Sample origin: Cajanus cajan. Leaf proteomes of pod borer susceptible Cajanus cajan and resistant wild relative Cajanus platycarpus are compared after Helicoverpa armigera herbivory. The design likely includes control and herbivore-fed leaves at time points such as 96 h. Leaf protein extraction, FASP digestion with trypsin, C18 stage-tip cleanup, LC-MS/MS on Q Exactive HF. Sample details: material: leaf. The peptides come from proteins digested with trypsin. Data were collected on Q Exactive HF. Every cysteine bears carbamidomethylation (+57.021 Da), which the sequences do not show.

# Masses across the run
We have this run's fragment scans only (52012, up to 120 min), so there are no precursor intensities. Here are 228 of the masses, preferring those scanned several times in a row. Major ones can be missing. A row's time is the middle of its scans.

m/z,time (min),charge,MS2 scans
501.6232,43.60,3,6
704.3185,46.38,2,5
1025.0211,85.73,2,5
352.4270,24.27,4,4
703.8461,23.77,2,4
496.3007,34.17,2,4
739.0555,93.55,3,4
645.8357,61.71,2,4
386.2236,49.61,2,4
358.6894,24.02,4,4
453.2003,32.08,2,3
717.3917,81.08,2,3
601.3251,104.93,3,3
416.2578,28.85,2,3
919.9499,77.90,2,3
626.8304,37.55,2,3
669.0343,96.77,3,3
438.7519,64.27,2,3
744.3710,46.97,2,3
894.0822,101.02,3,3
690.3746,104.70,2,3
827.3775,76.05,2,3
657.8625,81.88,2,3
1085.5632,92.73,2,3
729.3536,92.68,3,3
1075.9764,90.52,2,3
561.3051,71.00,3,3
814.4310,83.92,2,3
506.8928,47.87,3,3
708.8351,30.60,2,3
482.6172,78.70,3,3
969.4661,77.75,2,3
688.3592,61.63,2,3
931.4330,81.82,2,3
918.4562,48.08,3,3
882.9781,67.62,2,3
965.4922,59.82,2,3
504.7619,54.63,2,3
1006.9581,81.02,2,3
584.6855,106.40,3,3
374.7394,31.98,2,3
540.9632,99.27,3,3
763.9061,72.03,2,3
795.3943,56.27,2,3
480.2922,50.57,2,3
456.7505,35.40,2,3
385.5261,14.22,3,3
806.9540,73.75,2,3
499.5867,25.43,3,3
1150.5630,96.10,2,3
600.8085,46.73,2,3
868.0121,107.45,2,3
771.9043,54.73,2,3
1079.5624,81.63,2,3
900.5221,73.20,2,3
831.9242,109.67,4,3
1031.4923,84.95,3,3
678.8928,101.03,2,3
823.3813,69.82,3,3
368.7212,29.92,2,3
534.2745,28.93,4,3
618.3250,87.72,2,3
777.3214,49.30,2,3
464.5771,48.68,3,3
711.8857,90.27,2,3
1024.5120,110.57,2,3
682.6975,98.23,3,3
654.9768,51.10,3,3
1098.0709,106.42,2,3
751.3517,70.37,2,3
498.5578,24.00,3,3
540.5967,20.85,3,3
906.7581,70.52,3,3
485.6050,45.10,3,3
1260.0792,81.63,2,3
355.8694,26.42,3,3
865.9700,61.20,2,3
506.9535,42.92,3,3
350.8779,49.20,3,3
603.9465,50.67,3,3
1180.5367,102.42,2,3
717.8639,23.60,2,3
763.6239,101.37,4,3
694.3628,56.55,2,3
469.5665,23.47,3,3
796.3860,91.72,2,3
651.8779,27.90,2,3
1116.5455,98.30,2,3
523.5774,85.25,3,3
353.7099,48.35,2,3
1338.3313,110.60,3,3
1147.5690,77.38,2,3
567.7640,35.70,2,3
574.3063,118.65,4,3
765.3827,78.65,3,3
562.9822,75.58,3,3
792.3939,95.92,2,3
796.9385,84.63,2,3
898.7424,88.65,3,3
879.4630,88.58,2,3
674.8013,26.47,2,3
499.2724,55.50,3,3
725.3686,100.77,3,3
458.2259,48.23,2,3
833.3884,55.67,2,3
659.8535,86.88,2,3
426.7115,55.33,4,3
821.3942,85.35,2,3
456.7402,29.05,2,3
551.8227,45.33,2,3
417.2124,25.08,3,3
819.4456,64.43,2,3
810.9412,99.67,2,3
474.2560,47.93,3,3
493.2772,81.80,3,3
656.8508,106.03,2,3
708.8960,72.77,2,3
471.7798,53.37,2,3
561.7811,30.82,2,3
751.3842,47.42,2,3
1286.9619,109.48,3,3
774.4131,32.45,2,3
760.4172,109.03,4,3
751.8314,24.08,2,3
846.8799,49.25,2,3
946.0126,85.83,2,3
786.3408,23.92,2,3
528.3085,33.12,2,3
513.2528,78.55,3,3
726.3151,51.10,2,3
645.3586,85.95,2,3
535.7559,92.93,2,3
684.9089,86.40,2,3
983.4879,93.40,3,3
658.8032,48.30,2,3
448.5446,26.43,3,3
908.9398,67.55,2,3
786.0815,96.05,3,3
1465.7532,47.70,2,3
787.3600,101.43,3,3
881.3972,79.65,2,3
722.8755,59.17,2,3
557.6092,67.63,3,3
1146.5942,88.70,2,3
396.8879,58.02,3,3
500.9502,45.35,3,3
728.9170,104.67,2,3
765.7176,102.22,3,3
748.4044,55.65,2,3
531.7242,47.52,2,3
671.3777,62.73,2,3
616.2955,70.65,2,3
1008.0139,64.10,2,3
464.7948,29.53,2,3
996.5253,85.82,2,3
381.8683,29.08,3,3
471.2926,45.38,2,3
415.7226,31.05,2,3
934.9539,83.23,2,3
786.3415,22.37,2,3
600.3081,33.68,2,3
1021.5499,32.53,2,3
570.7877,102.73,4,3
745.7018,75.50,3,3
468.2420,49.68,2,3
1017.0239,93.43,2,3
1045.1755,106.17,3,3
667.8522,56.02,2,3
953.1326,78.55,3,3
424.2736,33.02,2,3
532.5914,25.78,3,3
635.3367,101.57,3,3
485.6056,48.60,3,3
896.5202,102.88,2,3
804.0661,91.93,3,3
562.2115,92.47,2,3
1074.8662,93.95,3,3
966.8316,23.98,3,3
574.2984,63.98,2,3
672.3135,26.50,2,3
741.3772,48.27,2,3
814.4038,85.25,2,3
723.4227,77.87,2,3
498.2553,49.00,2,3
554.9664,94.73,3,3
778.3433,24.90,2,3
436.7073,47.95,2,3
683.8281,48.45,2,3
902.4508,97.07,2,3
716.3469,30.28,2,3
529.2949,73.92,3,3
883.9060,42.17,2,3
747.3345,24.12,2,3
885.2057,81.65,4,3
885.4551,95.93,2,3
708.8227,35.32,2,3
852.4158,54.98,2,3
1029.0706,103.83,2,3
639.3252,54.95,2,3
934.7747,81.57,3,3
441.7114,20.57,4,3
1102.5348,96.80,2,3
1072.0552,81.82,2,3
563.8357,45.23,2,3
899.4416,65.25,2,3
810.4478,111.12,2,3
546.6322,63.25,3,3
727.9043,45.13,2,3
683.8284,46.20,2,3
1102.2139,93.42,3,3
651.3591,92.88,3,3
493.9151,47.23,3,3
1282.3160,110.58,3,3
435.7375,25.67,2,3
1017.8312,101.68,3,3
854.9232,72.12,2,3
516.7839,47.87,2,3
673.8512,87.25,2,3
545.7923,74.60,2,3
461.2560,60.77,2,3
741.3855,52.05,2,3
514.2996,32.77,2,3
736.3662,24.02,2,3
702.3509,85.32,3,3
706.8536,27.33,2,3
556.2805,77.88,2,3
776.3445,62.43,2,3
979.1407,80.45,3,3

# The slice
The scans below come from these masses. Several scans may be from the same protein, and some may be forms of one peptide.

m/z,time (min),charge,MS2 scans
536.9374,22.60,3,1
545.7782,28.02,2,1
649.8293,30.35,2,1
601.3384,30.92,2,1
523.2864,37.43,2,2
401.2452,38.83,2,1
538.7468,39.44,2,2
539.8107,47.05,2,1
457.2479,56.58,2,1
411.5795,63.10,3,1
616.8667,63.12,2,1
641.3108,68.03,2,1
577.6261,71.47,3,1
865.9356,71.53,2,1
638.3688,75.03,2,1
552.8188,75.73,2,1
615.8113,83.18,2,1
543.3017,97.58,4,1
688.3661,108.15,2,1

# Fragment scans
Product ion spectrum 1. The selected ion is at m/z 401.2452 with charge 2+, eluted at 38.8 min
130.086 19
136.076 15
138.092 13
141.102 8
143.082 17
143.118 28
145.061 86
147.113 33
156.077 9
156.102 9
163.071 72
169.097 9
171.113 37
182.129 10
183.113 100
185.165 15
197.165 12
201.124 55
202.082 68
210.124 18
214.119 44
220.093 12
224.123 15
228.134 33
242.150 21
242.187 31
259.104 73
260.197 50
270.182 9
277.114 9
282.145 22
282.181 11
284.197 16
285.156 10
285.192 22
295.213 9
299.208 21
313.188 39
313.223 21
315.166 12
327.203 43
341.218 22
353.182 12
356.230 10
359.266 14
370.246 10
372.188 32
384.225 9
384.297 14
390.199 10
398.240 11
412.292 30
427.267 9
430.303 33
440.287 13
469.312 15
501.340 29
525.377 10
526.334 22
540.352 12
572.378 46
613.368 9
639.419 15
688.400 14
Assignment: LKAVLGGSG
Assignment confidence: secure
Competing matches: -
Labelled peaks: 145.061 (y2-H2O); 163.071 (y2); 202.082 (y3-H2O); 220.093 (y3); 228.134 (internal-LGG); 242.187 (b2); 259.104 (y4-H2O); 270.182 (internal-VLG); 277.114 (y4); 284.197 (internal-AVL); 295.213 (b3-H2O); 299.208 (internal-KAV); 313.223 (b3); 315.166 (internal-LGGS); 327.203 (internal-VLGG); 341.218 (internal-AVLG); 372.188 (y5-H2O); 384.297 (a4); 390.199 (y5); 412.292 (b4); 525.377 (b5); 639.419 (b7); 688.400 (y8)

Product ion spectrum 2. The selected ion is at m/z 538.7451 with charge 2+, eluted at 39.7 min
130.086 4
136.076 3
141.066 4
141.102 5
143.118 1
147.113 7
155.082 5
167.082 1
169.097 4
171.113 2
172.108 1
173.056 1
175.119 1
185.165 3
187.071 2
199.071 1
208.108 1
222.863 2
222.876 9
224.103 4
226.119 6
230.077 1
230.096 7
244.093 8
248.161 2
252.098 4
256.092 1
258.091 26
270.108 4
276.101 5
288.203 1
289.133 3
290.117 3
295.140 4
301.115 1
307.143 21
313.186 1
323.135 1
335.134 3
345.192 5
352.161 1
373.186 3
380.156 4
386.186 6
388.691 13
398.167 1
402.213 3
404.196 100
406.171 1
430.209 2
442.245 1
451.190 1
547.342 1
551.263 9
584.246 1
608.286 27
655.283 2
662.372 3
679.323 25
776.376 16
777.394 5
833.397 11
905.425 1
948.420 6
Assignment: GADGPAGFPCK
Assignment confidence: secure
Competing matches: -
Labelled peaks: 130.086 (y1-NH3); 141.102 (internal-PA-CO); 147.113 (y1); 155.082 (internal-GP); 169.097 (internal-PA); 173.056 (internal-DG); 187.071 (internal-AD); 226.119 (internal-GPA); 230.096 (internal-PC-CO); 244.093 (b3); 258.091 (internal-PC); 270.108 (internal-DGP); 289.133 (y2-H2O); 290.117 (y2-NH3); 301.115 (b4); 307.143 (y2); 373.186 (internal-PAGF); 380.156 (b5-H2O); 386.186 (y3-H2O); 388.691 (y7++); 398.167 (b5); 404.196 (y3); 451.190 (b6-H2O); 551.263 (y4); 608.286 (y5); 655.283 (b8-H2O); 679.323 (y6); 776.376 (y7); 833.397 (y8); 948.420 (y9)

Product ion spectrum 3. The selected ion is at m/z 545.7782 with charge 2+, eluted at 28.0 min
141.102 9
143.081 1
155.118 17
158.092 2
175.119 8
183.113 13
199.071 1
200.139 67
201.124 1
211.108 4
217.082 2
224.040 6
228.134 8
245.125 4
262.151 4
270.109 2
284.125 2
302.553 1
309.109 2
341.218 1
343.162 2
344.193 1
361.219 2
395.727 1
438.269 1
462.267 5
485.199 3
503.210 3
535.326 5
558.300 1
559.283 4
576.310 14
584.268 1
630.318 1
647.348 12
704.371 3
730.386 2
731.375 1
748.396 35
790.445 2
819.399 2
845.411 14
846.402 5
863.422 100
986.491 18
Assignment: NIDTANTVSR
Assignment confidence: secure
Competing matches: -
Labelled peaks: 158.092 (y1-NH3); 175.119 (y1); 183.113 (internal-TV-H2O); 199.071 (internal-DT-H2O); 200.139 (a2); 201.124 (internal-TV); 211.108 (b2-NH3); 217.082 (internal-DT); 228.134 (b2); 245.125 (y2-NH3); 262.151 (y2); 343.162 (b3); 344.193 (y3-NH3); 361.219 (y3); 462.267 (y4); 558.300 (y5-H2O); 559.283 (y5-NH3); 576.310 (y5); 630.318 (y6-NH3); 647.348 (y6); 730.386 (y7-H2O); 731.375 (y7-NH3); 748.396 (y7); 845.411 (y8-H2O); 846.402 (y8-NH3); 863.422 (y8)

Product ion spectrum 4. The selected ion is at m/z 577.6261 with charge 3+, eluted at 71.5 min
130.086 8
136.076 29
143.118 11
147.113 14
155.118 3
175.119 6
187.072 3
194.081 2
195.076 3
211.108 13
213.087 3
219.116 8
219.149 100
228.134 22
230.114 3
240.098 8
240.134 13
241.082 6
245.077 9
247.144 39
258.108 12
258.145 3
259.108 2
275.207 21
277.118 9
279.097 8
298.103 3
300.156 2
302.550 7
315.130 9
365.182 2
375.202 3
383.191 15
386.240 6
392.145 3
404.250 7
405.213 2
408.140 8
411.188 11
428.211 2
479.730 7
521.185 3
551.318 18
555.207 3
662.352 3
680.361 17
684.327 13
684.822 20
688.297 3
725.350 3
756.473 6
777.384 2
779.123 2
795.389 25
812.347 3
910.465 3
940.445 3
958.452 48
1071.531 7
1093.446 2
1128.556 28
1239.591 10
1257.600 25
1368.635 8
Assignment: VFVQEGIYDEFEKK
Assignment confidence: secure
Competing matches: -
Labelled peaks: 130.086 (y1-NH3); 136.076 (immonium Y); 147.113 (y1); 187.072 (internal-EG); 219.149 (a2); 228.134 (internal-VQ); 230.114 (internal-QE-CO); 240.098 (internal-QE-H2O); 240.134 (internal-EK-H2O); 245.077 (internal-DE); 247.144 (b2); 258.108 (internal-QE); 258.145 (internal-EK); 259.108 (internal-EF-H2O); 275.207 (y2); 277.118 (internal-EF); 279.097 (internal-YD); 300.156 (internal-EGI); 315.130 (internal-QEG); 375.202 (internal-FVQ); 386.240 (y3-H2O); 392.145 (internal-DEF); 404.250 (y3); 405.213 (internal-FEK); 408.140 (internal-YDE); 428.211 (internal-QEGI); 479.730 (y7++); 521.185 (internal-DEFE); 551.318 (y4); 555.207 (internal-YDEF); 662.352 (y5-H2O); 680.361 (y5); 684.327 (y11-H2O++); 684.822 (y11-NH3++); 777.384 (y6-H2O); 795.389 (y6); 940.445 (y7-H2O); 958.452 (y7); 1071.531 (y8); 1128.556 (y9); 1239.591 (y10-H2O); 1257.600 (y10); 1368.635 (y11-NH3)

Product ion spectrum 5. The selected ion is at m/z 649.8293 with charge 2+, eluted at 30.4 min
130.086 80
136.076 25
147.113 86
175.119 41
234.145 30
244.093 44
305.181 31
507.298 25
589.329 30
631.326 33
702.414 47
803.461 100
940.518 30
Assignment: NENHTLGLNSAK selected as M+1
Assignment confidence: secure
Competing matches: -
Labelled peaks: 130.086 (y1-NH3); 147.113 (y1); 244.093 (b2); 305.181 (y3); 589.329 (y6); 702.414 (y7); 803.461 (y8); 940.518 (y9)

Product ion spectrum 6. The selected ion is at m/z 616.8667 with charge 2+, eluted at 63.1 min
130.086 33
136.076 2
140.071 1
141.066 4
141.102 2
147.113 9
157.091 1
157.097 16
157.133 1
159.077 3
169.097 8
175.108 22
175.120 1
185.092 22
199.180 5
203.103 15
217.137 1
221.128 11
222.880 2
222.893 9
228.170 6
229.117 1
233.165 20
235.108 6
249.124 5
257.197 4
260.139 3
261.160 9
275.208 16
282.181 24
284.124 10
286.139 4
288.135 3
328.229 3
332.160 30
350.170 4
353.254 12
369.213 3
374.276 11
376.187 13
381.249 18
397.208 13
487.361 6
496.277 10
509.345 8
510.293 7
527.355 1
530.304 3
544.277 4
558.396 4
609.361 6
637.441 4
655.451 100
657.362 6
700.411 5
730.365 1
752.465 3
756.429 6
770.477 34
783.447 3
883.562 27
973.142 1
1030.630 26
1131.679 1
Assignment: TTFLDPALVKK
Assignment confidence: secure
Competing matches: -
Labelled peaks: 130.086 (y1-NH3); 141.102 (internal-PA-CO); 147.113 (y1); 169.097 (internal-PA); 175.108 (a2); 185.092 (b2-H2O); 203.103 (b2); 221.128 (internal-TF-CO); 228.170 (internal-VK); 229.117 (internal-LD); 233.165 (internal-FL-CO); 249.124 (internal-TF); 257.197 (y2-H2O); 261.160 (internal-FL); 275.208 (y2); 282.181 (internal-PAL); 284.124 (internal-DPA); 328.229 (y6++); 332.160 (b3-H2O); 350.170 (b3); 374.276 (y3); 376.187 (internal-FLD); 381.249 (internal-PALV); 397.208 (internal-LDPA); 487.361 (y4); 509.345 (internal-PALVK); 558.396 (y5); 655.451 (y6); 752.465 (y7-H2O); 770.477 (y7); 883.562 (y8); 1030.630 (y9); 1131.679 (y10)

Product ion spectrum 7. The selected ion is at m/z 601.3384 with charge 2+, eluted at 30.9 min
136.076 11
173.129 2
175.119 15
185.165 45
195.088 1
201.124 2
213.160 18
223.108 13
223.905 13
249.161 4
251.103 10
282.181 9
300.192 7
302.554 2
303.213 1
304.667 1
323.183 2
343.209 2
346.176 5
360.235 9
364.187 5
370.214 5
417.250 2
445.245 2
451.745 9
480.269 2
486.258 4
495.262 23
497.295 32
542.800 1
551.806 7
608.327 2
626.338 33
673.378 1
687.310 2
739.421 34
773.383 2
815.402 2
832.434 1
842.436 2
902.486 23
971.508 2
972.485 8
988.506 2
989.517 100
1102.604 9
Assignment: VLSYIEHGKR
Assignment confidence: secure
Competing matches: -
Labelled peaks: 136.076 (immonium Y); 173.129 (internal-LS-CO); 175.119 (y1); 185.165 (a2); 195.088 (internal-HG); 201.124 (internal-LS); 213.160 (b2); 223.108 (internal-SY-CO); 251.103 (internal-SY); 282.181 (b3-H2O); 300.192 (b3); 303.213 (y2); 304.667 (y5-H2O++); 323.183 (internal-HGK); 343.209 (y3-NH3); 346.176 (internal-LSY-H2O); 360.235 (y3); 364.187 (internal-LSY); 370.214 (y6++); 445.245 (b4-H2O); 451.745 (y7++); 480.269 (y4-NH3); 486.258 (y8-H2O++); 495.262 (y8++); 497.295 (y4); 542.800 (y9-H2O++); 551.806 (y9++); 608.327 (y5-H2O); 626.338 (y5); 739.421 (y6); 842.436 (b7); 902.486 (y7); 971.508 (y8-H2O); 972.485 (y8-NH3); 989.517 (y8); 1102.604 (y9)

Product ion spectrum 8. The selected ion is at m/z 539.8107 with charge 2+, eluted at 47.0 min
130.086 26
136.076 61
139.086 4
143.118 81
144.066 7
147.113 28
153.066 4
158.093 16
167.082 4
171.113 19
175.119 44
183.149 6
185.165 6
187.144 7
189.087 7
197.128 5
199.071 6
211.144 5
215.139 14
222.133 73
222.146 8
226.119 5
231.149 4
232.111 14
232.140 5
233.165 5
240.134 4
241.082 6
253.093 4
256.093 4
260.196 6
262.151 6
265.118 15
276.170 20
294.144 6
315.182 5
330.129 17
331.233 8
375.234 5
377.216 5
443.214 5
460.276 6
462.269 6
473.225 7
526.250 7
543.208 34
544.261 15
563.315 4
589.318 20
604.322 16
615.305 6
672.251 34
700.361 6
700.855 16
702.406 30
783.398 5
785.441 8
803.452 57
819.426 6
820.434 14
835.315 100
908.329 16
Assignment: FKTIEEAIK
Assignment confidence: secure
Competing matches: -
Labelled peaks: 130.086 (y1-NH3); 147.113 (y1); 260.196 (y2); 276.170 (b2); 330.129 (internal-EEA); 331.233 (y3); 377.216 (b3); 443.214 (internal-IEEA); 460.276 (y4); 473.225 (internal-TIEE); 589.318 (y5); 702.406 (y6); 785.441 (y7-H2O); 803.452 (y7); 819.426 (b7)

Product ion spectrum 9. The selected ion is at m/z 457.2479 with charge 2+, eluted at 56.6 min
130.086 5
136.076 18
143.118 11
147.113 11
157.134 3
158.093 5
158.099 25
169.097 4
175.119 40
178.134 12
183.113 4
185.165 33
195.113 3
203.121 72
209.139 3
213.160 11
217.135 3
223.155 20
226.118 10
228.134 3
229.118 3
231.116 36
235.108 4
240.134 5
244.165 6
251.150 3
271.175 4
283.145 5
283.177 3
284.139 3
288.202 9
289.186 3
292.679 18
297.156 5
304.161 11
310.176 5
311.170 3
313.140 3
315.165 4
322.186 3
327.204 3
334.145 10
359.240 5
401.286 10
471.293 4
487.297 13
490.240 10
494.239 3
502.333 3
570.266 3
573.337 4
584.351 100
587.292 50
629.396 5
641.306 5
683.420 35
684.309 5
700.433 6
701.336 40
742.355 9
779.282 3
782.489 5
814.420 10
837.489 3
Assignment: VLNPWER
Assignment confidence: secure
Competing matches: -
Labelled peaks: 158.093 (y1-NH3); 175.119 (y1); 185.165 (a2); 213.160 (b2); 304.161 (y2); 310.176 (b3-NH3); 327.204 (b3); 490.240 (y3); 570.266 (y4-NH3); 587.292 (y4); 684.309 (y5-NH3); 701.336 (y5); 814.420 (y6)

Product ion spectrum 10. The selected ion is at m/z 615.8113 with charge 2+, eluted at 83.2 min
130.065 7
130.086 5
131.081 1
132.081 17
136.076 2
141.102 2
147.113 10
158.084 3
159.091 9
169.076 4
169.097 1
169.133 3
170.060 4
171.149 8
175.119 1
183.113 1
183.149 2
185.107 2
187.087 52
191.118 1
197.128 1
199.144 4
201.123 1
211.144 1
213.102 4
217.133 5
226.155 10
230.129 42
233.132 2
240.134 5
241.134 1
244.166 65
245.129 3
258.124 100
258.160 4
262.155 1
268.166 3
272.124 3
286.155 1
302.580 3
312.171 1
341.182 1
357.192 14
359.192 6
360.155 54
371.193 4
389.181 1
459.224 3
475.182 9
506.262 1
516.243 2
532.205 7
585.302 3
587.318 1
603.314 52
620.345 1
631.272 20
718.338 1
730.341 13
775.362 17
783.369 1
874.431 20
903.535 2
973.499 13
Assignment: AWVVGDPFDPK
Assignment confidence: secure
Competing matches: -
Labelled peaks: 130.086 (y1-NH3); 147.113 (y1); 159.091 (immonium W); 171.149 (internal-VV-CO); 199.144 (internal-VV); 217.133 (internal-PF-CO); 226.155 (y2-H2O); 230.129 (a2); 244.166 (y2); 245.129 (internal-PF); 258.124 (b2); 258.160 (internal-WV-CO); 272.124 (internal-VGD); 286.155 (internal-WV); 341.182 (y3-H2O); 357.192 (b3); 359.192 (y3); 360.155 (internal-DPF); 371.193 (internal-VVGD); 475.182 (internal-DPFD); 506.262 (y4); 585.302 (y5-H2O); 603.314 (y5); 718.338 (y6); 775.362 (y7); 874.431 (y8); 973.499 (y9)

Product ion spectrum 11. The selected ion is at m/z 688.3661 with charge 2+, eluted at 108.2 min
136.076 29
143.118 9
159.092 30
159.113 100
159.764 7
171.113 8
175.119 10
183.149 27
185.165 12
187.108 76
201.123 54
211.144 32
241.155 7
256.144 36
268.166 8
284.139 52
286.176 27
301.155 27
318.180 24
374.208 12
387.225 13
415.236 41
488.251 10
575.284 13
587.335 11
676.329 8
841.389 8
Assignment: SVVTPLYNSPWL
Assignment confidence: uncertain
Competing matches: SVVTPIYNSPWL - outside chance
I/L variants: identical fragment masses.
Labelled peaks, taking the likeliest candidate: 136.076 (immonium Y); 159.092 (immonium W); 159.113 (a2); 183.149 (internal-PL-CO); 187.108 (b2); 201.123 (internal-VT); 211.144 (internal-PL); 256.144 (internal-PW-CO); 268.166 (b3-H2O); 284.139 (internal-PW); 286.176 (b3); 318.180 (y2); 374.208 (internal-PLY); 387.225 (b4); 415.236 (y3); 488.251 (internal-PLYN); 575.284 (internal-PLYNS)

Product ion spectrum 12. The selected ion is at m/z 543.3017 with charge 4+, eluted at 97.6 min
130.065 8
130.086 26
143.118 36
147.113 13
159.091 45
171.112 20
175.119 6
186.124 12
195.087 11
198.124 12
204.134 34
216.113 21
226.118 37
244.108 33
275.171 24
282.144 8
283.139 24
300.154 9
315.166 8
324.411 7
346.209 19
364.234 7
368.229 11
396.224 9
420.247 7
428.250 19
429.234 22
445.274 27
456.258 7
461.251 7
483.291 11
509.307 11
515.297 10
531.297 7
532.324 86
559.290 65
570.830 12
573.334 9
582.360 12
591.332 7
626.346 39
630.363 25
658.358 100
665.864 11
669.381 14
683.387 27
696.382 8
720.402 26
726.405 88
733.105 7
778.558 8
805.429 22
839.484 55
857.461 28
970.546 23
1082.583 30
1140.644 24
Assignment: KGELMVFPQGLLHFQVAAGK
Assignment confidence: secure
Competing matches: -
Labelled peaks: 130.086 (y1-NH3); 143.118 (internal-GL-CO); 147.113 (y1); 171.112 (internal-GL); 186.124 (b2); 198.124 (internal-PQ-CO); 204.134 (y2); 226.118 (internal-PQ); 275.171 (y3); 282.144 (internal-GEL-H2O); 283.139 (internal-PQG); 300.154 (internal-GEL); 315.166 (b3); 346.209 (y4); 364.234 (internal-LLH); 396.224 (internal-PQGL); 428.250 (b4); 429.234 (y8++); 445.274 (y5); 509.307 (internal-PQGLL); 531.297 (a5); 559.290 (b5); 570.830 (y11++); 573.334 (y6); 626.346 (y12-NH3++); 630.363 (a6); 658.358 (b6); 683.387 (y13++); 720.402 (y7); 805.429 (b7); 857.461 (y8); 970.546 (y9); 1140.644 (y11)

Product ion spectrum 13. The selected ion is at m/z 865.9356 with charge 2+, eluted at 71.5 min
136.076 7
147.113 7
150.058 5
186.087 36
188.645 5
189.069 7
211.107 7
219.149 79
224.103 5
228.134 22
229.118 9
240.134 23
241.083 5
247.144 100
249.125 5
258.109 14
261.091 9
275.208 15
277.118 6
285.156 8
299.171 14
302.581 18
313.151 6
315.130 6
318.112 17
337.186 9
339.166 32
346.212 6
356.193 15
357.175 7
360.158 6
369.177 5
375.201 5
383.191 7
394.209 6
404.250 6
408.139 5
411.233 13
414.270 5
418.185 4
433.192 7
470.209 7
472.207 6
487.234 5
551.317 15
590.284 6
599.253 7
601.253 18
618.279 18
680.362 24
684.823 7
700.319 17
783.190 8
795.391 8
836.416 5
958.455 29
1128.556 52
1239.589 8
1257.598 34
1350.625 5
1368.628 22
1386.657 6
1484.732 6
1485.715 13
Same neutral mass as scan 4, at another charge and at about the same time. The peaks in common include that scan's y2, y3, y4, y5, y6, y7, y9 and y10.
Assignment: VFVQEGIYDEFEKK
Assignment confidence: secure
Competing matches: -
Labelled peaks: 136.076 (immonium Y); 147.113 (y1); 219.149 (a2); 228.134 (internal-VQ); 247.144 (b2); 249.125 (internal-EF-CO); 258.109 (internal-QE); 275.208 (y2); 277.118 (internal-EF); 315.130 (internal-QEG); 339.166 (internal-VQE-H2O); 346.212 (b3); 357.175 (internal-VQE); 375.201 (internal-FVQ); 404.250 (y3); 408.139 (internal-YDE); 551.317 (y4); 680.362 (y5); 684.823 (y11-NH3++); 795.391 (y6); 958.455 (y7); 1128.556 (y9); 1239.589 (y10-H2O); 1257.598 (y10); 1368.628 (y11-NH3); 1484.732 (y12)

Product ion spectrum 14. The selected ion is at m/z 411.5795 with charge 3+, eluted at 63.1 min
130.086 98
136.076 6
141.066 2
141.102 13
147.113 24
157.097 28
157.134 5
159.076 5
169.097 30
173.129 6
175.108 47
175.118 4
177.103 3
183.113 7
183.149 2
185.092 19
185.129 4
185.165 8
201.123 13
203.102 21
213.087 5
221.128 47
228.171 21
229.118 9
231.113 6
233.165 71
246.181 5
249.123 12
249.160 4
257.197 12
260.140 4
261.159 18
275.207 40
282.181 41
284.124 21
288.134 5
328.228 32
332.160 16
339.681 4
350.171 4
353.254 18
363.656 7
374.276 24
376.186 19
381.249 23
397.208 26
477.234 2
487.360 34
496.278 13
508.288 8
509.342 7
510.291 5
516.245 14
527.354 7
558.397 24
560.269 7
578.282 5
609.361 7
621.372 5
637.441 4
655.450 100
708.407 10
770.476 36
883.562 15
The same neutral mass as scan 6, at another charge and at about the same time. Shared peaks include scan 6's y2, y3, y4, y5, y6, y6++, y7 and y8.
Assignment: TTFLDPALVKK
Assignment confidence: secure
Competing matches: -
Labelled peaks: 130.086 (y1-NH3); 141.102 (internal-PA-CO); 147.113 (y1); 157.134 (internal-AL-CO); 169.097 (internal-PA); 175.108 (a2); 185.092 (b2-H2O); 185.129 (internal-AL); 201.123 (internal-LD-CO); 203.102 (b2); 213.087 (internal-DP); 221.128 (internal-TF-CO); 228.171 (internal-VK); 229.118 (internal-LD); 231.113 (internal-TF-H2O); 233.165 (internal-FL-CO); 249.123 (internal-TF); 257.197 (y2-H2O); 261.159 (internal-FL); 275.207 (y2); 282.181 (internal-PAL); 284.124 (internal-DPA); 328.228 (y6++); 332.160 (b3-H2O); 350.171 (b3); 374.276 (y3); 376.186 (internal-FLD); 381.249 (internal-PALV); 397.208 (internal-LDPA); 477.234 (internal-TFLD); 487.360 (y4); 509.342 (internal-PALVK); 558.397 (y5); 560.269 (b5-H2O); 578.282 (b5); 655.450 (y6); 770.476 (y7); 883.562 (y8)

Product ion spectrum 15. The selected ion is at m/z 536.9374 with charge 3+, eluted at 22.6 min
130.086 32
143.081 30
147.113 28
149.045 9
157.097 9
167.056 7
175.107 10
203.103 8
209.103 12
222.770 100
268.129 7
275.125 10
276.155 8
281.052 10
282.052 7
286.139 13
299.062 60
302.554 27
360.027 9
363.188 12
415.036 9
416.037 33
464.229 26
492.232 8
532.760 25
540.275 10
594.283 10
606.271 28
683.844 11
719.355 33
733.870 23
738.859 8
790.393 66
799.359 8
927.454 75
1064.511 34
Assignment: AATTTVHHAINESEK
Assignment confidence: secure
Competing matches: -
Labelled peaks: 130.086 (y1-NH3); 143.081 (b2); 147.113 (y1); 175.107 (internal-TT-CO); 203.103 (internal-TT); 209.103 (internal-HA); 275.125 (internal-HH); 276.155 (y2); 363.188 (y3); 464.229 (y8++); 492.232 (y4); 532.760 (y9++); 606.271 (y5); 719.355 (y6); 733.870 (y13++); 790.393 (y7); 927.454 (y8); 1064.511 (y9)

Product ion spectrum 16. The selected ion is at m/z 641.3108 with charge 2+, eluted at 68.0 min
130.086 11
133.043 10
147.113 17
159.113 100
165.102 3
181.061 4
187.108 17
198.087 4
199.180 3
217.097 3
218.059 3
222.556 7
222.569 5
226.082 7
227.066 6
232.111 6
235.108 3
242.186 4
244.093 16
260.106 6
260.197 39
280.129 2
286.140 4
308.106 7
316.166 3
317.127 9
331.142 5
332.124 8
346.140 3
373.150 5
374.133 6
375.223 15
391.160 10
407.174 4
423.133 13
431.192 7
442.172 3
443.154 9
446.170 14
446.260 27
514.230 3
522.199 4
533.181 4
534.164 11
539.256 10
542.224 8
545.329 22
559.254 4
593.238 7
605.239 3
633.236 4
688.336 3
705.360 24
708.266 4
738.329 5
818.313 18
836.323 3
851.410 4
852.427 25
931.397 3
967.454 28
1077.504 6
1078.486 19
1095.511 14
Assignment: SVQDFCVADLK
Assignment confidence: secure
Competing matches: -
Labelled peaks: 130.086 (y1-NH3); 133.043 (immonium C(cam)); 147.113 (y1); 159.113 (a2); 187.108 (b2); 232.111 (internal-CV-CO); 242.186 (y2-H2O); 244.093 (internal-QD); 260.106 (internal-CV); 260.197 (y2); 286.140 (internal-VAD); 308.106 (internal-FC); 331.142 (internal-CVA); 375.223 (y3); 391.160 (internal-QDF); 407.174 (internal-FCV); 423.133 (internal-DFC); 446.170 (internal-CVAD); 446.260 (y4); 522.199 (internal-DFCV); 539.256 (y9-H2O++); 545.329 (y5); 559.254 (b5-H2O); 688.336 (y6-NH3); 705.360 (y6); 852.427 (y7); 967.454 (y8); 1077.504 (y9-H2O); 1078.486 (y9-NH3); 1095.511 (y9)

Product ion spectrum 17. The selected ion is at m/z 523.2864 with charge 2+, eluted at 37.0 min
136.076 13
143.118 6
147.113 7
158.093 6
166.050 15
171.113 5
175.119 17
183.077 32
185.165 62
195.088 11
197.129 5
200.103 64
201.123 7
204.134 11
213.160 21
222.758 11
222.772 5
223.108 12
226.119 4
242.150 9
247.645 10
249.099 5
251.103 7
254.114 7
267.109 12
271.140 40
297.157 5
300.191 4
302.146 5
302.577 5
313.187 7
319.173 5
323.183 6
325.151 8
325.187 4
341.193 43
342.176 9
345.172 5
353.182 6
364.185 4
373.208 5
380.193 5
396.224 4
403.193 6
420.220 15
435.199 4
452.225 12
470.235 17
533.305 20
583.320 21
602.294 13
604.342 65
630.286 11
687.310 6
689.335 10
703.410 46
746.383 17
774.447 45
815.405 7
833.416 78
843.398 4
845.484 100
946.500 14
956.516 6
Against scan 7, this peptide measures about 156.10 Da lighter. Shared peaks include scan 7's b2 and b3. Moved by the same mass: scan 7's y2 to 147.113 (y1 here), y3 to 204.134 (y2 here), y4 to 341.193 (y3 here), y5 to 470.235 (y4 here), y6 to 583.320 (y5 here).
Assignment: VLSYIEHGK
Assignment confidence: secure
Competing matches: -
Labelled peaks: 136.076 (immonium Y); 147.113 (y1); 185.165 (a2); 204.134 (y2); 213.160 (b2); 300.191 (b3); 323.183 (y3-H2O); 341.193 (y3); 364.185 (internal-LSY); 380.193 (internal-IEH); 452.225 (y4-H2O); 470.235 (y4); 583.320 (y5); 746.383 (y6); 815.405 (y7-H2O); 833.416 (y7); 946.500 (y8)

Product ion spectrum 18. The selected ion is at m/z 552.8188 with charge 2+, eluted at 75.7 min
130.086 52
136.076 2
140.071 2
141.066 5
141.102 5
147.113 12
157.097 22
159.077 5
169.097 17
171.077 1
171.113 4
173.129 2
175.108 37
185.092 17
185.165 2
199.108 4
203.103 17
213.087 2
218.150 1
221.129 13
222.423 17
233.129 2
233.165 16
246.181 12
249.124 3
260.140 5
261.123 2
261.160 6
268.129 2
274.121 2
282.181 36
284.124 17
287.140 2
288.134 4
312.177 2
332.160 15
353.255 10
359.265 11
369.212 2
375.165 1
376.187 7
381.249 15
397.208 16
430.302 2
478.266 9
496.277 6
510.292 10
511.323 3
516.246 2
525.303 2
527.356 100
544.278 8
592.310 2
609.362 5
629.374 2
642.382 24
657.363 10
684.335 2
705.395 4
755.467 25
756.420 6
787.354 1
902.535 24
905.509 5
Compared with scan 14, this peptide measures about 128.09 Da lighter. The peaks in common include scan 14's b2 and y1. Moved by the same mass: scan 14's y3 to 246.181 (y2 here), y4 to 359.265 (y3 here), y5 to 430.302 (y4 here), y6 to 527.356 (y5 here), y7 to 642.382 (y6 here).
Assignment: TTFLDPALVK
Assignment confidence: secure
Competing matches: -
Labelled peaks: 130.086 (y1-NH3); 141.102 (internal-PA-CO); 147.113 (y1); 169.097 (internal-PA); 175.108 (a2); 185.092 (b2-H2O); 203.103 (b2); 213.087 (internal-DP); 221.129 (internal-TF-CO); 233.165 (internal-FL-CO); 246.181 (y2); 249.124 (internal-TF); 261.160 (internal-FL); 282.181 (internal-PAL); 284.124 (internal-DPA); 332.160 (b3-H2O); 359.265 (y3); 376.187 (internal-FLD); 381.249 (internal-PALV); 397.208 (internal-LDPA); 430.302 (y4); 527.356 (y5); 642.382 (y6); 755.467 (y7); 902.535 (y8)

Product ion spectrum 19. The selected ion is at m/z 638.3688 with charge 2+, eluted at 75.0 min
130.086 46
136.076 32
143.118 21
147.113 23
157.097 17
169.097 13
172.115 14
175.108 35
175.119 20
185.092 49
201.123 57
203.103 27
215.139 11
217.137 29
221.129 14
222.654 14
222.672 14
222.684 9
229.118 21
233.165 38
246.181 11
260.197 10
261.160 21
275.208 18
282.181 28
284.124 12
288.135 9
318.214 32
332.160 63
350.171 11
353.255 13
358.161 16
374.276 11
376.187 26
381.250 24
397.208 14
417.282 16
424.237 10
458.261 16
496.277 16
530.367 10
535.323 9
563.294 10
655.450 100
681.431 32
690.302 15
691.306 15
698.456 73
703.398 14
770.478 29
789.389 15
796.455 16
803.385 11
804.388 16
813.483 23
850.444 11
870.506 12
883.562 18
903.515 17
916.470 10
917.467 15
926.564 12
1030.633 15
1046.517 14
Compared with scan 6, this peptide measures about 43.00 Da heavier. The peaks in common include scan 6's b2, b3 and y1. Shifted by that mass: scan 6's y2 to 318.214, y3 to 417.282, y4 to 530.367, y6 to 698.456, y7 to 813.483.
Assignment: TTFLDPALVK(carb)K
Assignment confidence: probable
Competing matches: -
Labelled peaks: 130.086 (y1-NH3); 147.113 (y1); 175.108 (a2); 185.092 (b2-H2O); 203.103 (b2); 282.181 (internal-PAL); 284.124 (internal-DPA); 318.214 (y2); 332.160 (b3-H2O); 350.171 (b3); 376.187 (internal-FLD); 381.250 (internal-PALV); 397.208 (internal-LDPA); 417.282 (y3); 530.367 (y4); 681.431 (y6-NH3); 698.456 (y6); 796.455 (y7-NH3); 813.483 (y7); 926.564 (y8)

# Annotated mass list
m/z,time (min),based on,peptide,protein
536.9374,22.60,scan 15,AATTTVHHAINESEK,Fimbrin-like protein 2 (A0A151S065)
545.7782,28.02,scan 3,NIDTANTVSR,Aldehyde dehydrogenase 1 (A0A151T3I7)
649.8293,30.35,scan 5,NENHTLGLNSAK selected as M+1,Fimbrin-like protein 2 (A0A151S065)
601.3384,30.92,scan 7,VLSYIEHGKR,Aldehyde dehydrogenase 1 (A0A151T3I7)
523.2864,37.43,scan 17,VLSYIEHGK,Aldehyde dehydrogenase 1 (A0A151T3I7)
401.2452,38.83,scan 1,LKAVLGGSG,Germin-like protein (A0A151S6Q3)
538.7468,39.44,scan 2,GADGPAGFPCK,Germin-like protein (A0A151S6Q3)
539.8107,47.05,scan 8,FKTIEEAIK,Aldehyde dehydrogenase 1 (A0A151T3I7)
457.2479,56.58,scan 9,VLNPWER,Fimbrin-like protein 2 (A0A151S065)
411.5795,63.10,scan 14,TTFLDPALVKK,Germin-like protein (A0A151S6Q3)
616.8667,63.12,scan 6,TTFLDPALVKK,Germin-like protein (A0A151S6Q3)
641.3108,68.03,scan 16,SVQDFCVADLK,Germin-like protein (A0A151S6Q3)
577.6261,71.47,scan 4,VFVQEGIYDEFEKK,Aldehyde dehydrogenase 1 (A0A151T3I7)
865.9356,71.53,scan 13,VFVQEGIYDEFEKK,Aldehyde dehydrogenase 1 (A0A151T3I7)
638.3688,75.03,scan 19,TTFLDPALVK(carb)K,Germin-like protein (A0A151S6Q3)
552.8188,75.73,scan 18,TTFLDPALVK,Germin-like protein (A0A151S6Q3)
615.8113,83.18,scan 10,AWVVGDPFDPK,Aldehyde dehydrogenase 1 (A0A151T3I7)
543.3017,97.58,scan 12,KGELMVFPQGLLHFQVAAGK,Germin-like protein (A0A151S6Q3)
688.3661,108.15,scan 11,SVVTPLYNSPWL (I or L uncertain),Aldehyde dehydrogenase 1 (A0A151T3I7)

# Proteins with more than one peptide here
- Scans 1, 2, 6, 12, 14, 16, 18 and 19: 6 peptides of Germin-like protein (KK1_027752, A0A151S6Q3). These scans cover residues 19-40, 135-154 and 190-209 of its 209 residues.
- Scans 3, 4, 7, 8, 10, 11, 13 and 17: 7 peptides of Aldehyde dehydrogenase 1 (KK1_016102, A0A151T3I7). These scans cover residues 310-323, 330-340, 355-364, 412-420, 437-446 and 492-503 of its 503 residues.
- Scans 5, 9 and 15: 3 peptides of Fimbrin-like protein 2 (KK1_030210, A0A151S065). These scans cover residues 111-125 and 187-205 of its 669 residues.